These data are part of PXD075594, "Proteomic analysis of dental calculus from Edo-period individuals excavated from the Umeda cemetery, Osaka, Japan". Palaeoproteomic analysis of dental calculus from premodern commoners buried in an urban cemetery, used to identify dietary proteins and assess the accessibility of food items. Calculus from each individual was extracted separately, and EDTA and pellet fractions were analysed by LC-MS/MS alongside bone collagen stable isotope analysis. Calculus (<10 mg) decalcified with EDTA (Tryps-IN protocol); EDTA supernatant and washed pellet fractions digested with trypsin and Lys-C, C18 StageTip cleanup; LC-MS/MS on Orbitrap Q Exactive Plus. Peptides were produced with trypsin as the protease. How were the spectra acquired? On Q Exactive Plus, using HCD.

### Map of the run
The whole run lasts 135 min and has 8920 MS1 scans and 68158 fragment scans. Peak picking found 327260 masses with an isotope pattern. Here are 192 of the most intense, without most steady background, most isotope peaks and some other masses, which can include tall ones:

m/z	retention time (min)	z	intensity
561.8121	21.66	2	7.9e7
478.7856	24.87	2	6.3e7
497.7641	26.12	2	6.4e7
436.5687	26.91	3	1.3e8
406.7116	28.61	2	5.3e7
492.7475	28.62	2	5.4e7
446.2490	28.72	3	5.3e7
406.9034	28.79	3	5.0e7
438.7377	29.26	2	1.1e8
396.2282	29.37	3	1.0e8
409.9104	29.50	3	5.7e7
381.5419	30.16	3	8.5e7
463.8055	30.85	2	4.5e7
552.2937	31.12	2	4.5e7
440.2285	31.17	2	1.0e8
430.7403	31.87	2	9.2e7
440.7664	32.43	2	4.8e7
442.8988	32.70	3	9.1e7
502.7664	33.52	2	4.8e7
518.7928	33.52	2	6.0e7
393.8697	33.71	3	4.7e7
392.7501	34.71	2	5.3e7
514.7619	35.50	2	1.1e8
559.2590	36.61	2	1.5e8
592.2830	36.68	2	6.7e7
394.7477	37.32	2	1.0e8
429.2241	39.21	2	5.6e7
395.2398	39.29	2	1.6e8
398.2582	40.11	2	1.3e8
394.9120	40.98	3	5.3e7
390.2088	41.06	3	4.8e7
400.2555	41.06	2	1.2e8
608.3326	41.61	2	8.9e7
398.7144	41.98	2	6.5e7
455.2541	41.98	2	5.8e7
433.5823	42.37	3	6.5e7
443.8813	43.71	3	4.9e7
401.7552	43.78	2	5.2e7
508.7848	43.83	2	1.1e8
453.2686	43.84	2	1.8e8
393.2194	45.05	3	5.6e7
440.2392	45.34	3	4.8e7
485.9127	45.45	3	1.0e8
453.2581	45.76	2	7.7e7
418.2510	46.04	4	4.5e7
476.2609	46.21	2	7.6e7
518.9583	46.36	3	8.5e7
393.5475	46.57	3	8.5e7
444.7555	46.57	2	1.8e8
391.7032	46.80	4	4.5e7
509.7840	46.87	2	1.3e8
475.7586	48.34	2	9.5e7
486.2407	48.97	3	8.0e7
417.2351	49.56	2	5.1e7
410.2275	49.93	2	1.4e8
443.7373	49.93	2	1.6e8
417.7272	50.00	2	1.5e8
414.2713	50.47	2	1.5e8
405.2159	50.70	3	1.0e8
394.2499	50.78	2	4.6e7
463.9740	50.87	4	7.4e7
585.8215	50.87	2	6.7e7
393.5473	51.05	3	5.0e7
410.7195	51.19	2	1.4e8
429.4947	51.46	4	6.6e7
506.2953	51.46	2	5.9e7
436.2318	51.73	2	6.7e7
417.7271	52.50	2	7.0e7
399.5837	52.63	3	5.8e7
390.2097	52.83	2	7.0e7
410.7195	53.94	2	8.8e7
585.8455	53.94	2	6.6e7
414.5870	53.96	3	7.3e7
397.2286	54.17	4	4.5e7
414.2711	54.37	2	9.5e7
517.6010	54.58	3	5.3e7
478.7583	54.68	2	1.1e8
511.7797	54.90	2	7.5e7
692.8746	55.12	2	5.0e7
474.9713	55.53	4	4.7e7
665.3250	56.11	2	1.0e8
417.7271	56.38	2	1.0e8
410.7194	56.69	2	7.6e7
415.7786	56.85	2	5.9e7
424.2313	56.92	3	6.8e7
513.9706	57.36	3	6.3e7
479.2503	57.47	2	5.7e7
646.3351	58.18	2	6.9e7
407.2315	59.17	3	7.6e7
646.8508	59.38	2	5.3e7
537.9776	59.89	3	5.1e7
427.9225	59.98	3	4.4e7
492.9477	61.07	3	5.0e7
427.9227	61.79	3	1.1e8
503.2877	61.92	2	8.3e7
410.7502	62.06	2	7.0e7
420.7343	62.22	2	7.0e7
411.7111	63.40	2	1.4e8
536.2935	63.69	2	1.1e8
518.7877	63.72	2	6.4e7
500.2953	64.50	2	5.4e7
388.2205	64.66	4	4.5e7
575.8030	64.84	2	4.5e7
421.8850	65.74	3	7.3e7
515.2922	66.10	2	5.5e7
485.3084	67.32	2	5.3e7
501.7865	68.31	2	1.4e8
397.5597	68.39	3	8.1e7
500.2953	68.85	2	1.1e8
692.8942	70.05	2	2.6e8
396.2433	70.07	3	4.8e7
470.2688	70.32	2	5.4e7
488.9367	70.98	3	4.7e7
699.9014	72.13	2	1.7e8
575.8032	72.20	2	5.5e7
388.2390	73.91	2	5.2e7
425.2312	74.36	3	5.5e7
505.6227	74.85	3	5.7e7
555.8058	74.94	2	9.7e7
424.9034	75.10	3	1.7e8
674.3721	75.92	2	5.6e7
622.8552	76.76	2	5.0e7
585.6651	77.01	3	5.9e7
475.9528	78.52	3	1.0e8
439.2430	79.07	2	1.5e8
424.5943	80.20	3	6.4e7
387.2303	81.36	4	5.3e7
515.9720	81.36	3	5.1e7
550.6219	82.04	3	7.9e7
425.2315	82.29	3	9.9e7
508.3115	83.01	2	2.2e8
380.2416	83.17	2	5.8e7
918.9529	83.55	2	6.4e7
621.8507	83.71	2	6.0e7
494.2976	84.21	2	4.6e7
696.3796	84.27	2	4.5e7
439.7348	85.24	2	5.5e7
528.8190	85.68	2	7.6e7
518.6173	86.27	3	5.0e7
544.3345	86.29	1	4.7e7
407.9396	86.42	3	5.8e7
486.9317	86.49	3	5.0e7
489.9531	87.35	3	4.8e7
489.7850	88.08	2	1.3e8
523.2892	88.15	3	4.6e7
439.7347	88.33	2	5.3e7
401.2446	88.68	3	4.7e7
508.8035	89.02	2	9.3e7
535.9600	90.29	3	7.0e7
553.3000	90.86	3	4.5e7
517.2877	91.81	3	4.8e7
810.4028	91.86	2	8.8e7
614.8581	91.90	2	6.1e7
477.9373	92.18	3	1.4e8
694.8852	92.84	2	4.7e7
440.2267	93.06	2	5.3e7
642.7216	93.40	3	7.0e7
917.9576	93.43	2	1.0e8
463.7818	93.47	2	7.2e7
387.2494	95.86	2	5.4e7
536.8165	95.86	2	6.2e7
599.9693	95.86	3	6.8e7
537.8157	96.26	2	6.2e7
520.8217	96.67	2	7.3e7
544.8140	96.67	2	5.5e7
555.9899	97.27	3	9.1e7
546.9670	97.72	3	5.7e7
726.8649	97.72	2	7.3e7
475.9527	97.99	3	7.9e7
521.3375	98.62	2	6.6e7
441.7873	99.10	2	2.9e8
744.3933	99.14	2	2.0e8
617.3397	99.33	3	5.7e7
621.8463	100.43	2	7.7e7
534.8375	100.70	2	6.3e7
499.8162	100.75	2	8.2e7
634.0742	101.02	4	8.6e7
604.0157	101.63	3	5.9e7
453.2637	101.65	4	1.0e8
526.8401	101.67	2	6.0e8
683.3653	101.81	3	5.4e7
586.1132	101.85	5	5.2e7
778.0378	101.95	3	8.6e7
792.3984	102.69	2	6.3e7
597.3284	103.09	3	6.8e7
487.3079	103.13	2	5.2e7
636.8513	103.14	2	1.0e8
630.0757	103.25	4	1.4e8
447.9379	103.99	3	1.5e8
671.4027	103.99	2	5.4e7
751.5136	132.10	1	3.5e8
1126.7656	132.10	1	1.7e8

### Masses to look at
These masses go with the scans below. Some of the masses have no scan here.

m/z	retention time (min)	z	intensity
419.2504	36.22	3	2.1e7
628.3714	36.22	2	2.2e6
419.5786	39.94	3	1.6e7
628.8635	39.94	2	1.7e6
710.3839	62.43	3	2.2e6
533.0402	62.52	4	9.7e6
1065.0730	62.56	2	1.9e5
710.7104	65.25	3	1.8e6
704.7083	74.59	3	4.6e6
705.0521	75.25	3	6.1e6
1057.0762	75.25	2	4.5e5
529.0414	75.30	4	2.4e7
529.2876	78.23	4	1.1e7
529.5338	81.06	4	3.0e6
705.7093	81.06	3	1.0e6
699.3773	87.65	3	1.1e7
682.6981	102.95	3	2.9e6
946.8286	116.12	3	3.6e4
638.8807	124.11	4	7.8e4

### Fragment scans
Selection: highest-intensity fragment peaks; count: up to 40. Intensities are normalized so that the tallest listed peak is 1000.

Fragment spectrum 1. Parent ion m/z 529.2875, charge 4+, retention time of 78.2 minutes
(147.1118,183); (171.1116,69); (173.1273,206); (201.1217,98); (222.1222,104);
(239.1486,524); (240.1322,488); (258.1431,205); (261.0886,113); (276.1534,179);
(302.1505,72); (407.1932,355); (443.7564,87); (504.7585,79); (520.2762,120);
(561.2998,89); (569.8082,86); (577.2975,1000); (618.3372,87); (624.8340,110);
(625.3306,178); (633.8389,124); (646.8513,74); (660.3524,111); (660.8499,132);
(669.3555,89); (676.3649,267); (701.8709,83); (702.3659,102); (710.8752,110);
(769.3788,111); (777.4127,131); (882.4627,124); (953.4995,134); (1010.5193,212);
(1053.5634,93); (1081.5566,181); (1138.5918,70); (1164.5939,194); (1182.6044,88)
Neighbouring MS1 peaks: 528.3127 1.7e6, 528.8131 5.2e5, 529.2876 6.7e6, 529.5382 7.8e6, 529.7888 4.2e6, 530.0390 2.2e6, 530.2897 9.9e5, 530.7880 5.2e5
Peak annotations:
m/z 147.1118: y1
m/z 276.1534: y2
m/z 407.1932: y3
m/z 520.2762: y4
m/z 577.2975: y5
m/z 676.3649: y6
m/z 777.4127: y7
m/z 569.8082: b10^2+
m/z 633.8389: b12^2+
m/z 669.3555: b13^2+
m/z 258.1431: y2-18
m/z 239.1486: b2-18
m/z 240.1322: b2-17
m/z 504.7585: b9-17^2+
m/z 561.2998: b10-17^2+
m/z 624.8340: b12-18^2+
m/z 625.3306: b12-17^2+
m/z 660.3524: b13-18^2+
m/z 660.8499: b13-17^2+
m/z 710.8752: b14-18^2+
m/z 171.1116: internal GI
m/z 173.1273: internal TV-28
m/z 201.1217: internal TV
m/z 261.0886: internal ME
m/z 302.1505: internal GIM
First choice: QKPGQ(deam)SRLELAGATVGIMEK - possible; or Q(deam)KPGQSRLELAGATVGIMEK - unlikely
These differ only in where the modification sits.

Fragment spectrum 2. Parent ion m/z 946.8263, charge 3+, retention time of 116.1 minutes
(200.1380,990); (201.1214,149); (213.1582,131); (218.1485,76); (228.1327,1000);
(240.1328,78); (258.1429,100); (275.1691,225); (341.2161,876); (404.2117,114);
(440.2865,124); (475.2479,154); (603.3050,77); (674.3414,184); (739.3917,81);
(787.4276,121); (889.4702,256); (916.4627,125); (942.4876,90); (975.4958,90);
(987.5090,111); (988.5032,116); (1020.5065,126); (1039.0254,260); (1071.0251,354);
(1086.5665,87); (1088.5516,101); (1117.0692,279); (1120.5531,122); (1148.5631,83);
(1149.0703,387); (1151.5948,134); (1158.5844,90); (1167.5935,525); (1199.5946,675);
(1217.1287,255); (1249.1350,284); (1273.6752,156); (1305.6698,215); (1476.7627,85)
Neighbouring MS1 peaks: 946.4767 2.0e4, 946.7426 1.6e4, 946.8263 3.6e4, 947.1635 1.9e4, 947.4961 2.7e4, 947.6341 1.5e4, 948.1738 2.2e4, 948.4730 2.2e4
Peak annotations:
m/z 218.1485: y2
m/z 275.1691: y3
m/z 404.2117: y4
m/z 475.2479: y5
m/z 603.3050: y6
m/z 674.3414: y7
m/z 787.4276: y8
m/z 916.4627: y9
m/z 987.5090: y10
m/z 1086.5665: y11
m/z 1476.7627: y14
m/z 889.4702: y17^2+
m/z 1020.5065: y19^2+
m/z 1071.0251: y20^2+
m/z 1120.5531: y21^2+
m/z 1149.0703: y22^2+
m/z 1199.5946: y23^2+
m/z 1249.1350: y24^2+
m/z 1305.6698: y25^2+
m/z 228.1327: b2
m/z 341.2161: b3
m/z 440.2865: b4
m/z 201.1214: y2-17
m/z 258.1429: y3-17
m/z 988.5032: y19-64^2+
m/z 1039.0254: y20-64^2+
m/z 1088.5516: y21-64^2+
m/z 1117.0692: y22-64^2+
m/z 1167.5935: y23-64^2+
m/z 1217.1287: y24-64^2+
m/z 1273.6752: y25-64^2+
m/z 200.1380: a2
m/z 213.1582: internal LV
First choice: NILVTGVTM(ox)DTSIAYRVAEIAQAEGAK at M+1 - confident

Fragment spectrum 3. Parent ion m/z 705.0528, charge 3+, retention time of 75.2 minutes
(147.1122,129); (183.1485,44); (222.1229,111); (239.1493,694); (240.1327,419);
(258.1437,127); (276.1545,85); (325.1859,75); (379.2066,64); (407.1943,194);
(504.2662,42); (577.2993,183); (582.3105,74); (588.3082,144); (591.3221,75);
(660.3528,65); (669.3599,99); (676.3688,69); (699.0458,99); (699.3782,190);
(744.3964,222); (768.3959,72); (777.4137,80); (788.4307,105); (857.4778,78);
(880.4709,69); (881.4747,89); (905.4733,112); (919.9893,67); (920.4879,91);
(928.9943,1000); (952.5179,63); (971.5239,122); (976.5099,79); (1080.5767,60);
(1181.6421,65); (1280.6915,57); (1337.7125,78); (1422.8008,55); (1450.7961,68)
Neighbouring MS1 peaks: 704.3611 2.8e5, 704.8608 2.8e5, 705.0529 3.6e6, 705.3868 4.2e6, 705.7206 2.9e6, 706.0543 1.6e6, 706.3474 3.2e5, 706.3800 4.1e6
Peak annotations:
m/z 147.1122: y1
m/z 276.1545: y2
m/z 407.1943: y3
m/z 577.2993: y5
m/z 676.3688: y6
m/z 777.4137: y7
m/z 905.4733: y9
m/z 976.5099: y10
m/z 880.4709: y17^2+
m/z 928.9943: y18^2+
m/z 258.1437: y2-18
m/z 919.9893: y18-18^2+
m/z 920.4879: y18-17^2+
m/z 239.1493: b2-18
m/z 240.1327: b2-17
m/z 504.2662: b9-17^2+
m/z 660.3528: b13-17^2+
m/z 788.4307: b16-18^2+
m/z 699.0458: precursor-18^3+
m/z 699.3782: precursor-17^3+
First choice: QKPGQSRLELAGATVGIMEK - confident

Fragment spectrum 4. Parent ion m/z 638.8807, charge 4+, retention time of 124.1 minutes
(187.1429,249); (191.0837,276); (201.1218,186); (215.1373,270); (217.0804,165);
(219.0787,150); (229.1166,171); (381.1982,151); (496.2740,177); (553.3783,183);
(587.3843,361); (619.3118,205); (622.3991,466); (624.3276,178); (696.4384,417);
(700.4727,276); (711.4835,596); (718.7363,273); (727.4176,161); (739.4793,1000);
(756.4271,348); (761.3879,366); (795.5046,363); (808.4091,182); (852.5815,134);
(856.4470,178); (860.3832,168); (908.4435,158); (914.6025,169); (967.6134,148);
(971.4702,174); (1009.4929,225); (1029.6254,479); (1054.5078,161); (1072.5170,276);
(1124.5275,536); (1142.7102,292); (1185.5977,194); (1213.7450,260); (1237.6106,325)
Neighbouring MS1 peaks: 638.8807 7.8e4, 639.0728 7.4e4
Peak annotations:
m/z 587.3843: y5
m/z 700.4727: y6
m/z 914.6025: y8
m/z 1029.6254: y9
m/z 1142.7102: y10
m/z 1213.7450: y11
m/z 553.3783: b5
m/z 739.4793: b7
m/z 622.3991: b6-18
m/z 711.4835: a7
First choice: LRGILSVLDNQQAIDTLIAQLKK at M+2 - probable

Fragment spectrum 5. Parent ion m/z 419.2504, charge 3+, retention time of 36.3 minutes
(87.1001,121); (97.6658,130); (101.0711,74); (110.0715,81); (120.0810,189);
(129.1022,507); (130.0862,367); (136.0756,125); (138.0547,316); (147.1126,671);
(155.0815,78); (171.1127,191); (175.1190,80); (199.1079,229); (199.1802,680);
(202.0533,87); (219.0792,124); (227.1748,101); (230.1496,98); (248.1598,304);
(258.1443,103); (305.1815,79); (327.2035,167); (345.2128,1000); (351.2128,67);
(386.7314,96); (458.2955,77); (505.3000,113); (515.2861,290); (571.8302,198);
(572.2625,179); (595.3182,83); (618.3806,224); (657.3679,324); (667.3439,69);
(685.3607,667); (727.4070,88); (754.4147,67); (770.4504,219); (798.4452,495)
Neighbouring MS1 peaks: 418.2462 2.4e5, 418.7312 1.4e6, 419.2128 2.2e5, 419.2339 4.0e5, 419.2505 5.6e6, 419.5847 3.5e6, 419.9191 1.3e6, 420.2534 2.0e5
Peak annotations:
m/z 147.1126: y1
m/z 248.1598: y2
m/z 345.2128: y3
m/z 458.2955: y4
m/z 515.2861: y9^2+
m/z 571.8302: y10^2+
m/z 227.1748: b2
m/z 727.4070: b6
m/z 798.4452: b7
m/z 129.1022: y1-18
m/z 130.0862: y1-17
m/z 230.1496: y2-18
m/z 327.2035: y3-18
m/z 199.1802: a2
m/z 770.4504: a7
m/z 171.1127: internal PT-28
m/z 199.1079: internal PT
First choice: LIERNTAIPTK - confident

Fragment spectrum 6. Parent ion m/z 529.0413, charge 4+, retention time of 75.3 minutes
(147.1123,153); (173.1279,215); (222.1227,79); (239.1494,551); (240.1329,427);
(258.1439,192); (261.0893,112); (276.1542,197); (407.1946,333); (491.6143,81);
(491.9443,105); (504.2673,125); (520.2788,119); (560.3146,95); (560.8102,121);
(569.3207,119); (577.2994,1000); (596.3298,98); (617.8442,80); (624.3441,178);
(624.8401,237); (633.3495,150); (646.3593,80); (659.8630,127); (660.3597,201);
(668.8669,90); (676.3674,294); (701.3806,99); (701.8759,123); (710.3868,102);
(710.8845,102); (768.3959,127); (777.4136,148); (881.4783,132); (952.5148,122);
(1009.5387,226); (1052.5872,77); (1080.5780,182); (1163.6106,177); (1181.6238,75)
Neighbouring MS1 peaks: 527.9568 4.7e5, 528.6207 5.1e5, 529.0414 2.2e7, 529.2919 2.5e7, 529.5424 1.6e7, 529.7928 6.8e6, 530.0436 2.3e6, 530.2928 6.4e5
The same neutral mass as scan 3, in a different charge state and at about the same time. The peaks in common include scan 3's y1, y2, y3, y5, y6 and y7.
Peak annotations:
m/z 147.1123: y1
m/z 276.1542: y2
m/z 407.1946: y3
m/z 520.2788: y4
m/z 577.2994: y5
m/z 676.3674: y6
m/z 777.4136: y7
m/z 569.3207: b10^2+
m/z 633.3495: b12^2+
m/z 668.8669: b13^2+
m/z 258.1439: y2-18
m/z 239.1494: b2-18
m/z 240.1329: b2-17
m/z 504.2673: b9-17^2+
m/z 560.3146: b10-18^2+
m/z 560.8102: b10-17^2+
m/z 596.3298: b11-17^2+
m/z 624.3441: b12-18^2+
m/z 624.8401: b12-17^2+
m/z 659.8630: b13-18^2+
m/z 660.3597: b13-17^2+
m/z 710.3868: b14-18^2+
m/z 710.8845: b14-17^2+
m/z 261.0893: internal ME
First choice: QKPGQSRLELAGATVGIMEK - probable

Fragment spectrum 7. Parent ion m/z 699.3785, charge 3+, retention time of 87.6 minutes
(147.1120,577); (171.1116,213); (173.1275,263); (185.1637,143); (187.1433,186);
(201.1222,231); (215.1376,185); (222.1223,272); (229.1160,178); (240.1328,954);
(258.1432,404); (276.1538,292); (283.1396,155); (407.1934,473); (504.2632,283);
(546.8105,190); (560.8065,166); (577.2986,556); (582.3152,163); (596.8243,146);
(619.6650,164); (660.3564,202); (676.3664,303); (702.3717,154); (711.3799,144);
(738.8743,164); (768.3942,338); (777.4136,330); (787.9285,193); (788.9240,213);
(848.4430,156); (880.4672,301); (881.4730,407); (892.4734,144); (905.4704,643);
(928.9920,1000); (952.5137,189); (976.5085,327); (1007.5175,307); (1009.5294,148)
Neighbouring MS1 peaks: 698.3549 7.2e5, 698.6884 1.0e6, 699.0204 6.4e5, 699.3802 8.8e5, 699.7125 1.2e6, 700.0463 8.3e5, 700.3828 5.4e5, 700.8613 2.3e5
Compared with scan 6, the neutral mass is about 17.02 Da lighter. The peaks in common include scan 6's y1, y2, y3, y5, y6 and y7. Shifted by that mass, divided by the ion's charge: that scan's b10^2+ to 560.8065, b13^2+ to 660.3564.
Peak annotations:
m/z 147.1120: y1
m/z 276.1538: y2
m/z 407.1934: y3
m/z 577.2986: y5
m/z 676.3664: y6
m/z 777.4136: y7
m/z 848.4430: y8
m/z 905.4704: y9
m/z 976.5085: y10
m/z 787.9285: y15^2+
m/z 880.4672: y17^2+
m/z 928.9920: y18^2+
m/z 619.6650: y18^3+
m/z 240.1328: b2
m/z 1007.5175: b9
m/z 504.2632: b9^2+
m/z 560.8065: b10^2+
m/z 660.3564: b13^2+
m/z 788.9240: b16^2+
m/z 258.1432: y2-18
m/z 222.1223: b2-18
m/z 171.1116: internal GI
m/z 173.1275: internal TV-28
m/z 201.1222: internal TV
m/z 283.1396: internal PGQ
First choice: (pyro)-QKPGQSRLELAGATVGIMEK - confident

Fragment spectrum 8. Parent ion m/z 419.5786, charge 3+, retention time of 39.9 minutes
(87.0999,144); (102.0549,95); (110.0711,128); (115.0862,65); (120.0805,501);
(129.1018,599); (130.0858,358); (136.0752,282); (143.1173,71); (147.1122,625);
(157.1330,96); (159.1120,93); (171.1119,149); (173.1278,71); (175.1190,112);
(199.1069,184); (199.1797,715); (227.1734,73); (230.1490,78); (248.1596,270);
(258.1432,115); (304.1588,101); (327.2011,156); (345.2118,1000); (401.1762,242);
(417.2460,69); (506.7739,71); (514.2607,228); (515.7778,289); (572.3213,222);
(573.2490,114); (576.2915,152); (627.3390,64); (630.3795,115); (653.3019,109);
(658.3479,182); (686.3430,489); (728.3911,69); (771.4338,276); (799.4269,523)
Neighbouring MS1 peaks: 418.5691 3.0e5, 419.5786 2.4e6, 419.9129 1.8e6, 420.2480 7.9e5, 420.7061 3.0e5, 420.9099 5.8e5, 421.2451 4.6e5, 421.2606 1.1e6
Against scan 5, the neutral mass is about 0.98 Da heavier. Recurring here: scan 5's b2, y1, y2 and y3. Shifted by that mass, divided by the ion's charge: that scan's b6 to 728.3911, b7 to 799.4269, y9^2+ to 515.7778, y10^2+ to 572.3213.
Peak annotations:
m/z 147.1122: y1
m/z 248.1596: y2
m/z 345.2118: y3
m/z 630.3795: y6
m/z 515.7778: y9^2+
m/z 572.3213: y10^2+
m/z 227.1734: b2
m/z 627.3390: b5
m/z 728.3911: b6
m/z 799.4269: b7
m/z 129.1018: y1-18
m/z 130.0858: y1-17
m/z 230.1490: y2-18
m/z 327.2011: y3-18
m/z 506.7739: y9-18^2+
m/z 199.1797: a2
m/z 771.4338: a7
m/z 171.1119: internal PT-28
m/z 199.1069: internal PT
m/z 401.1762: internal ERN(deam)
m/z 514.2607: internal IERN(deam)
m/z 102.0549: immonium E
First choice: LIERN(deam)TAIPTK - confident

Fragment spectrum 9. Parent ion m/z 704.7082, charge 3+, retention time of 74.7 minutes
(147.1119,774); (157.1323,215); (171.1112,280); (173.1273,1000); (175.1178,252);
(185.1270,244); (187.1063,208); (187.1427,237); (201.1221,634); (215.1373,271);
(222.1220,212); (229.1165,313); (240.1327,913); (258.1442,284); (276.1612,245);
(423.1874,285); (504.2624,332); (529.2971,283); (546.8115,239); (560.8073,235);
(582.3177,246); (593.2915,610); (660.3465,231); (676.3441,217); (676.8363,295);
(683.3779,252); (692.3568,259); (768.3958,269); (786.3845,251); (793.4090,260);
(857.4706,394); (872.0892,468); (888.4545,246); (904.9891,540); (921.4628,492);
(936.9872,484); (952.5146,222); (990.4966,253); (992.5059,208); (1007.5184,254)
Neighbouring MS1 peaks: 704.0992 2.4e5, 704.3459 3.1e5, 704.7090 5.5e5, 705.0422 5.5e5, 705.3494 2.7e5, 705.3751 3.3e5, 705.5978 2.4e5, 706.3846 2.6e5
Against scan 7, this peptide measures about 15.99 Da heavier. Recurring here: that scan's b2, b9, b9^2+, b10^2+, b13^2+ and y1. Shifted by that mass: scan 7's y3 to 423.1874, y5 to 593.2915, y6 to 692.3568, y7 to 793.4090, y9 to 921.4628.
Peak annotations:
m/z 147.1119: y1
m/z 423.1874: y3
m/z 593.2915: y5
m/z 692.3568: y6
m/z 793.4090: y7
m/z 921.4628: y9
m/z 992.5059: y10
m/z 888.4545: y17^2+
m/z 936.9872: y18^2+
m/z 240.1327: b2
m/z 1007.5184: b9
m/z 504.2624: b9^2+
m/z 560.8073: b10^2+
m/z 660.3465: b13^2+
m/z 258.1442: y2-18
m/z 529.2971: y5-64
m/z 857.4706: y9-64
m/z 904.9891: y18-64^2+
m/z 222.1220: b2-18
m/z 990.4966: b9-17
m/z 157.1323: internal LA-28
m/z 171.1112: internal GI
m/z 173.1273: internal TV-28
m/z 185.1270: internal LA
m/z 201.1221: internal TV
First choice: (pyro)-QKPGQSRLELAGATVGIM(ox)EK - confident

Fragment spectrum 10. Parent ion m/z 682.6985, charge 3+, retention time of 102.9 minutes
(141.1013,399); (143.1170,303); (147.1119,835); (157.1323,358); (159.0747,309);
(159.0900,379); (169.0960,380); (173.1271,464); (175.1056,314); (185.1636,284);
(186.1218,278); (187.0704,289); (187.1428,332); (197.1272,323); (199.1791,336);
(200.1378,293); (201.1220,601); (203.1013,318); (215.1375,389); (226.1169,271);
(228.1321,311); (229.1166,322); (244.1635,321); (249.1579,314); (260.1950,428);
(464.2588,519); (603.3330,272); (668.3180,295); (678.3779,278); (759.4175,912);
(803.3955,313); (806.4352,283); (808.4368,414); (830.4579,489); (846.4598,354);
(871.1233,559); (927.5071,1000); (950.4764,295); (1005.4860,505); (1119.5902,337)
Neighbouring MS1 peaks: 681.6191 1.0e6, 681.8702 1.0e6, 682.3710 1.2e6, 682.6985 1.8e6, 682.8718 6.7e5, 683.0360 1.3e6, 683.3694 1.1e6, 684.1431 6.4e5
Peak annotations:
m/z 147.1119: y1
m/z 260.1950: y2
m/z 603.3330: y5
m/z 759.4175: y7
m/z 830.4579: y8
m/z 927.5071: y9
m/z 464.2588: y9^2+
m/z 203.1013: b2
m/z 1005.4860: b9
m/z 175.1056: a2
m/z 226.1169: internal PAG
m/z 228.1321: internal AGV
First choice: TTDALM(ox)KLDLPAGVDVEIK at M+1 - probable

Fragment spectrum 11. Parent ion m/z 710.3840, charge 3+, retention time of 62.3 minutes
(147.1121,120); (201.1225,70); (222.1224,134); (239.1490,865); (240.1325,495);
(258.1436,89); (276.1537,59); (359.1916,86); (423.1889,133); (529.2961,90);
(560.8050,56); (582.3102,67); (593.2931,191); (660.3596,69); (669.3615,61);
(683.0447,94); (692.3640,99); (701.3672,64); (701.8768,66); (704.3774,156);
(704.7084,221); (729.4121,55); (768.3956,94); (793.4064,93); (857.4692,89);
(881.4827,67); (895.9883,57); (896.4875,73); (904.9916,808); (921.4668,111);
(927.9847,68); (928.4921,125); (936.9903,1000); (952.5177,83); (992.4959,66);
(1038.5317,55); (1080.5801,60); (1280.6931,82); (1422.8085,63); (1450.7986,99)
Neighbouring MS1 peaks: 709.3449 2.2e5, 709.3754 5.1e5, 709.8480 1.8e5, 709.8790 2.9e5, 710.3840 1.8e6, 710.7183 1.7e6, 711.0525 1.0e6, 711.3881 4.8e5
Relative to scan 3, the neutral mass is about 15.99 Da heavier. The peaks in common include that scan's y1 and y2. Moved by the same mass: scan 3's y3 to 423.1889, y5 to 593.2931, y6 to 692.3640, y7 to 793.4064, y9 to 921.4668.
Peak annotations:
m/z 147.1121: y1
m/z 276.1537: y2
m/z 423.1889: y3
m/z 593.2931: y5
m/z 692.3640: y6
m/z 793.4064: y7
m/z 921.4668: y9
m/z 992.4959: y10
m/z 936.9903: y18^2+
m/z 258.1436: y2-18
m/z 359.1916: y3-64
m/z 529.2961: y5-64
m/z 729.4121: y7-64
m/z 857.4692: y9-64
m/z 904.9916: y18-64^2+
m/z 927.9847: y18-18^2+
m/z 239.1490: b2-18
m/z 240.1325: b2-17
m/z 560.8050: b10-17^2+
m/z 660.3596: b13-17^2+
m/z 704.3774: precursor-18^3+
m/z 704.7084: precursor-17^3+
m/z 201.1225: internal TV
m/z 928.4921: y18-18^2+ isotope
First choice: QKPGQSRLELAGATVGIM(ox)EK - probable

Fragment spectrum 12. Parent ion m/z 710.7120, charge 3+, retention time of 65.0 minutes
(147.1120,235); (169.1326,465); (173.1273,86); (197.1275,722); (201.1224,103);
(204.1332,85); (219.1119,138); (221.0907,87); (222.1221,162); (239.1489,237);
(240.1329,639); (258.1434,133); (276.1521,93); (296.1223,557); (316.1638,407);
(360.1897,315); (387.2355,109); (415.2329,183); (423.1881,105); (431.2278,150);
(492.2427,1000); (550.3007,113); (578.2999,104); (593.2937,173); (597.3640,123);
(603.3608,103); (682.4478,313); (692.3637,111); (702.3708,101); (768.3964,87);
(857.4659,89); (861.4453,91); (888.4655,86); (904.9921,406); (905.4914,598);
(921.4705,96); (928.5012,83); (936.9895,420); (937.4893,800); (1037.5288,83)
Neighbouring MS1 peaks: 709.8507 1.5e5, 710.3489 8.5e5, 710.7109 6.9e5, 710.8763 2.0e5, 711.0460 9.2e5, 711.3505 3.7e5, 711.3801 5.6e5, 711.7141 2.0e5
Peak annotations:
m/z 147.1120: y1
m/z 276.1521: y2
m/z 423.1881: y3
m/z 593.2937: y5
m/z 692.3637: y6
m/z 921.4705: y9
m/z 888.4655: y17^2+
m/z 936.9895: y18^2+
m/z 258.1434: b2
m/z 857.4659: y9-64
m/z 928.5012: y10-64
m/z 904.9921: y18-64^2+
m/z 240.1329: b2-18
m/z 905.4914: y18-64^2+ isotope
m/z 937.4893: y18^2+ isotope
First choice: Q(deam)KPGQSRLELAGATVGIM(ox)EK - unlikely; or QKPGQSRLELAGATVGIM(ox)EK at M+1 - unlikely; or QKPGQ(deam)SRLELAGATVGIM(ox)EK - unlikely

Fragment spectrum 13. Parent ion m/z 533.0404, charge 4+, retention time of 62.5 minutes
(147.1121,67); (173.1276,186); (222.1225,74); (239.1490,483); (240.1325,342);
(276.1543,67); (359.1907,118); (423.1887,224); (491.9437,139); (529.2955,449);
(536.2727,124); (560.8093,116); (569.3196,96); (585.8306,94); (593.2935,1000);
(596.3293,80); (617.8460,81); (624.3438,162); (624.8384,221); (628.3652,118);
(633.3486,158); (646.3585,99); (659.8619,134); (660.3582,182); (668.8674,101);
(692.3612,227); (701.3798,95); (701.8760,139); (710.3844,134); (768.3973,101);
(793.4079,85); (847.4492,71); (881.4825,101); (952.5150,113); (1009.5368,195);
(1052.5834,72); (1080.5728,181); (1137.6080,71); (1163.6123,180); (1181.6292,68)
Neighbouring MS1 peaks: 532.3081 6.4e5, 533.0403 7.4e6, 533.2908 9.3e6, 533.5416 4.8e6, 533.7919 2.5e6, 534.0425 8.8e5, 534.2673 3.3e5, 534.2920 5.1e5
Same neutral mass as scan 11, in a different charge state and at about the same time. Recurring here: that scan's y1, y2, y3, y5, y6 and y7.
Peak annotations:
m/z 147.1121: y1
m/z 276.1543: y2
m/z 423.1887: y3
m/z 536.2727: y4
m/z 593.2935: y5
m/z 692.3612: y6
m/z 793.4079: y7
m/z 569.3196: b10^2+
m/z 633.3486: b12^2+
m/z 668.8674: b13^2+
m/z 359.1907: y3-64
m/z 529.2955: y5-64
m/z 628.3652: y6-64
m/z 239.1490: b2-18
m/z 240.1325: b2-17
m/z 560.8093: b10-17^2+
m/z 596.3293: b11-17^2+
m/z 624.3438: b12-18^2+
m/z 624.8384: b12-17^2+
m/z 659.8619: b13-18^2+
m/z 660.3582: b13-17^2+
m/z 710.3844: b14-18^2+
First choice: QKPGQSRLELAGATVGIM(ox)EK - probable

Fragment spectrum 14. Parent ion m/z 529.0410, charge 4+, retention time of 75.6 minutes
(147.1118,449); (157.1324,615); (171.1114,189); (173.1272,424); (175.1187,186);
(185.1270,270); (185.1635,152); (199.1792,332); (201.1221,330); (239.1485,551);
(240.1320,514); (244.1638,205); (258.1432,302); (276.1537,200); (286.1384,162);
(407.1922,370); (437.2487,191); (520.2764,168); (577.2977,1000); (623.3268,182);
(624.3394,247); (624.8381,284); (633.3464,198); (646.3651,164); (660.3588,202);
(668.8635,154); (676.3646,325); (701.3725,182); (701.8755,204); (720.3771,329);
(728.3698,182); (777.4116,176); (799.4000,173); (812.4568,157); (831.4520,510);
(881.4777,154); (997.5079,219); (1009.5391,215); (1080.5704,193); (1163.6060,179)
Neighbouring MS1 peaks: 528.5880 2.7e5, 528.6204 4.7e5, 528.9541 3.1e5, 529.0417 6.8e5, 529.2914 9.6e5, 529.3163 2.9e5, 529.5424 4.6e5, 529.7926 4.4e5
The same precursor as scan 6 and at about the same time. The peaks in common include that scan's b13^2+, y1, y2, y3, y4, y5, y6 and y7.
Peak annotations:
m/z 147.1118: y1
m/z 276.1537: y2
m/z 407.1922: y3
m/z 520.2764: y4
m/z 577.2977: y5
m/z 676.3646: y6
m/z 777.4116: y7
m/z 633.3464: b12^2+
m/z 668.8635: b13^2+
m/z 258.1432: y2-18
m/z 239.1485: b2-18
m/z 240.1320: b2-17
m/z 624.3394: b12-18^2+
m/z 624.8381: b12-17^2+
m/z 157.1324: internal LA-28
m/z 171.1114: internal GI
m/z 173.1272: internal TV-28
m/z 185.1270: internal LA
m/z 201.1221: internal TV
First choice: QKPGQSRLELAGATVGIMEK - probable

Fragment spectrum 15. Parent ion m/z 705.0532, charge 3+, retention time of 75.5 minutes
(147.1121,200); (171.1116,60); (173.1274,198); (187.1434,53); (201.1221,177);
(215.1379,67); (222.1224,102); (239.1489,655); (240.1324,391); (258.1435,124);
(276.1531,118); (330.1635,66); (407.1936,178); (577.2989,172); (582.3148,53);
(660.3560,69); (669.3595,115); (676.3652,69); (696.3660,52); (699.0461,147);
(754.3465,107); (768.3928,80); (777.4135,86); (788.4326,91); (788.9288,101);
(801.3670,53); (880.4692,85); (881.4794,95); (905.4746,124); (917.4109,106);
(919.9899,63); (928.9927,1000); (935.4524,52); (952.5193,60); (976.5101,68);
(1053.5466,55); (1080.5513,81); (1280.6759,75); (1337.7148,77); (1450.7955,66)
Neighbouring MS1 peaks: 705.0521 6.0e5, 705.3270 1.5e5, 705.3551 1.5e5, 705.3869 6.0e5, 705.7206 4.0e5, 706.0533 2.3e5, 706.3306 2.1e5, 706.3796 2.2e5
The same precursor as scan 3 and at about the same time. The peaks in common include that scan's y3, y5, y6, y7, y9, y10, y17^2+ and y18^2+.
Peak annotations:
m/z 147.1121: y1
m/z 276.1531: y2
m/z 407.1936: y3
m/z 577.2989: y5
m/z 676.3652: y6
m/z 777.4135: y7
m/z 905.4746: y9
m/z 976.5101: y10
m/z 880.4692: y17^2+
m/z 928.9927: y18^2+
m/z 258.1435: y2-18
m/z 919.9899: y18-18^2+
m/z 239.1489: b2-18
m/z 240.1324: b2-17
m/z 660.3560: b13-17^2+
m/z 788.4326: b16-18^2+
m/z 788.9288: b16-17^2+
m/z 699.0461: precursor-18^3+
m/z 171.1116: internal GI
m/z 173.1274: internal TV-28
m/z 201.1221: internal TV
First choice: QKPGQSRLELAGATVGIMEK - confident

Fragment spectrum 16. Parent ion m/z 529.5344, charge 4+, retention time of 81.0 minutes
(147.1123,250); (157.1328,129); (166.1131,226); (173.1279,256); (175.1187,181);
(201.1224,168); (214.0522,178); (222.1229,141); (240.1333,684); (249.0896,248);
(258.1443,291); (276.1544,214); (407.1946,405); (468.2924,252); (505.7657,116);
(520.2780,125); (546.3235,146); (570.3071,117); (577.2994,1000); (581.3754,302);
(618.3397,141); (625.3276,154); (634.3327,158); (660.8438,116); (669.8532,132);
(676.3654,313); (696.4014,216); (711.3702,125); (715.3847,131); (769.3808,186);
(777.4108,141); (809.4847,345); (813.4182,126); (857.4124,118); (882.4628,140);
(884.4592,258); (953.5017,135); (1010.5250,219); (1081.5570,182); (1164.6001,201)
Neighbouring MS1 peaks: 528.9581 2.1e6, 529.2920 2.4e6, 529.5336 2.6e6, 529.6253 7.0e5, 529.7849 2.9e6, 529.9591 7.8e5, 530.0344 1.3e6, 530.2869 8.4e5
Relative to scan 15, the neutral mass is about 1.97 Da heavier. Recurring here: scan 15's y1, y2, y3, y5, y6 and y7.
Peak annotations:
m/z 147.1123: y1
m/z 276.1544: y2
m/z 407.1946: y3
m/z 520.2780: y4
m/z 577.2994: y5
m/z 676.3654: y6
m/z 777.4108: y7
m/z 258.1443: b2
m/z 570.3071: b10^2+
m/z 634.3327: b12^2+
m/z 669.8532: b13^2+
m/z 240.1333: b2-18
m/z 625.3276: b12-18^2+
m/z 660.8438: b13-18^2+
m/z 711.3702: b14-18^2+
m/z 173.1279: internal TV-28
m/z 201.1224: internal TV
First choice: Q(deam)KPGQ(deam)SRLELAGATVGIMEK - probable

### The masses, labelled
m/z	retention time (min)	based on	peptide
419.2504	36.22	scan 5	LIERNTAIPTK
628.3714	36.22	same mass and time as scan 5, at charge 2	LIERNTAIPTK
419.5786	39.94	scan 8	LIERN(deam)TAIPTK
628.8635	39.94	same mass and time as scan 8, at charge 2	LIERN(deam)TAIPTK
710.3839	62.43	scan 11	QKPGQSRLELAGATVGIM(ox)EK
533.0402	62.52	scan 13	QKPGQSRLELAGATVGIM(ox)EK
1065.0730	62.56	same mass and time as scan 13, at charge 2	QKPGQSRLELAGATVGIM(ox)EK
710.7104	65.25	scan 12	Q(deam)KPGQSRLELAGATVGIM(ox)EK (modification uncertain)
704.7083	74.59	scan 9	(pyro)-QKPGQSRLELAGATVGIM(ox)EK
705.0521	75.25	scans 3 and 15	QKPGQSRLELAGATVGIMEK
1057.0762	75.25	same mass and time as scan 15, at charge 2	QKPGQSRLELAGATVGIMEK
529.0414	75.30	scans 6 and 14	QKPGQSRLELAGATVGIMEK
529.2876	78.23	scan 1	QKPGQ(deam)SRLELAGATVGIMEK (uncertain)
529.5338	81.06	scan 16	Q(deam)KPGQ(deam)SRLELAGATVGIMEK
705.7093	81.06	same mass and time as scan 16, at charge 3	Q(deam)KPGQ(deam)SRLELAGATVGIMEK
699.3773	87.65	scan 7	(pyro)-QKPGQSRLELAGATVGIMEK
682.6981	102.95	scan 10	TTDALM(ox)KLDLPAGVDVEIK at M+1
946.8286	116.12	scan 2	NILVTGVTM(ox)DTSIAYRVAEIAQAEGAK at M+1
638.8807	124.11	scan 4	LRGILSVLDNQQAIDTLIAQLKK at M+2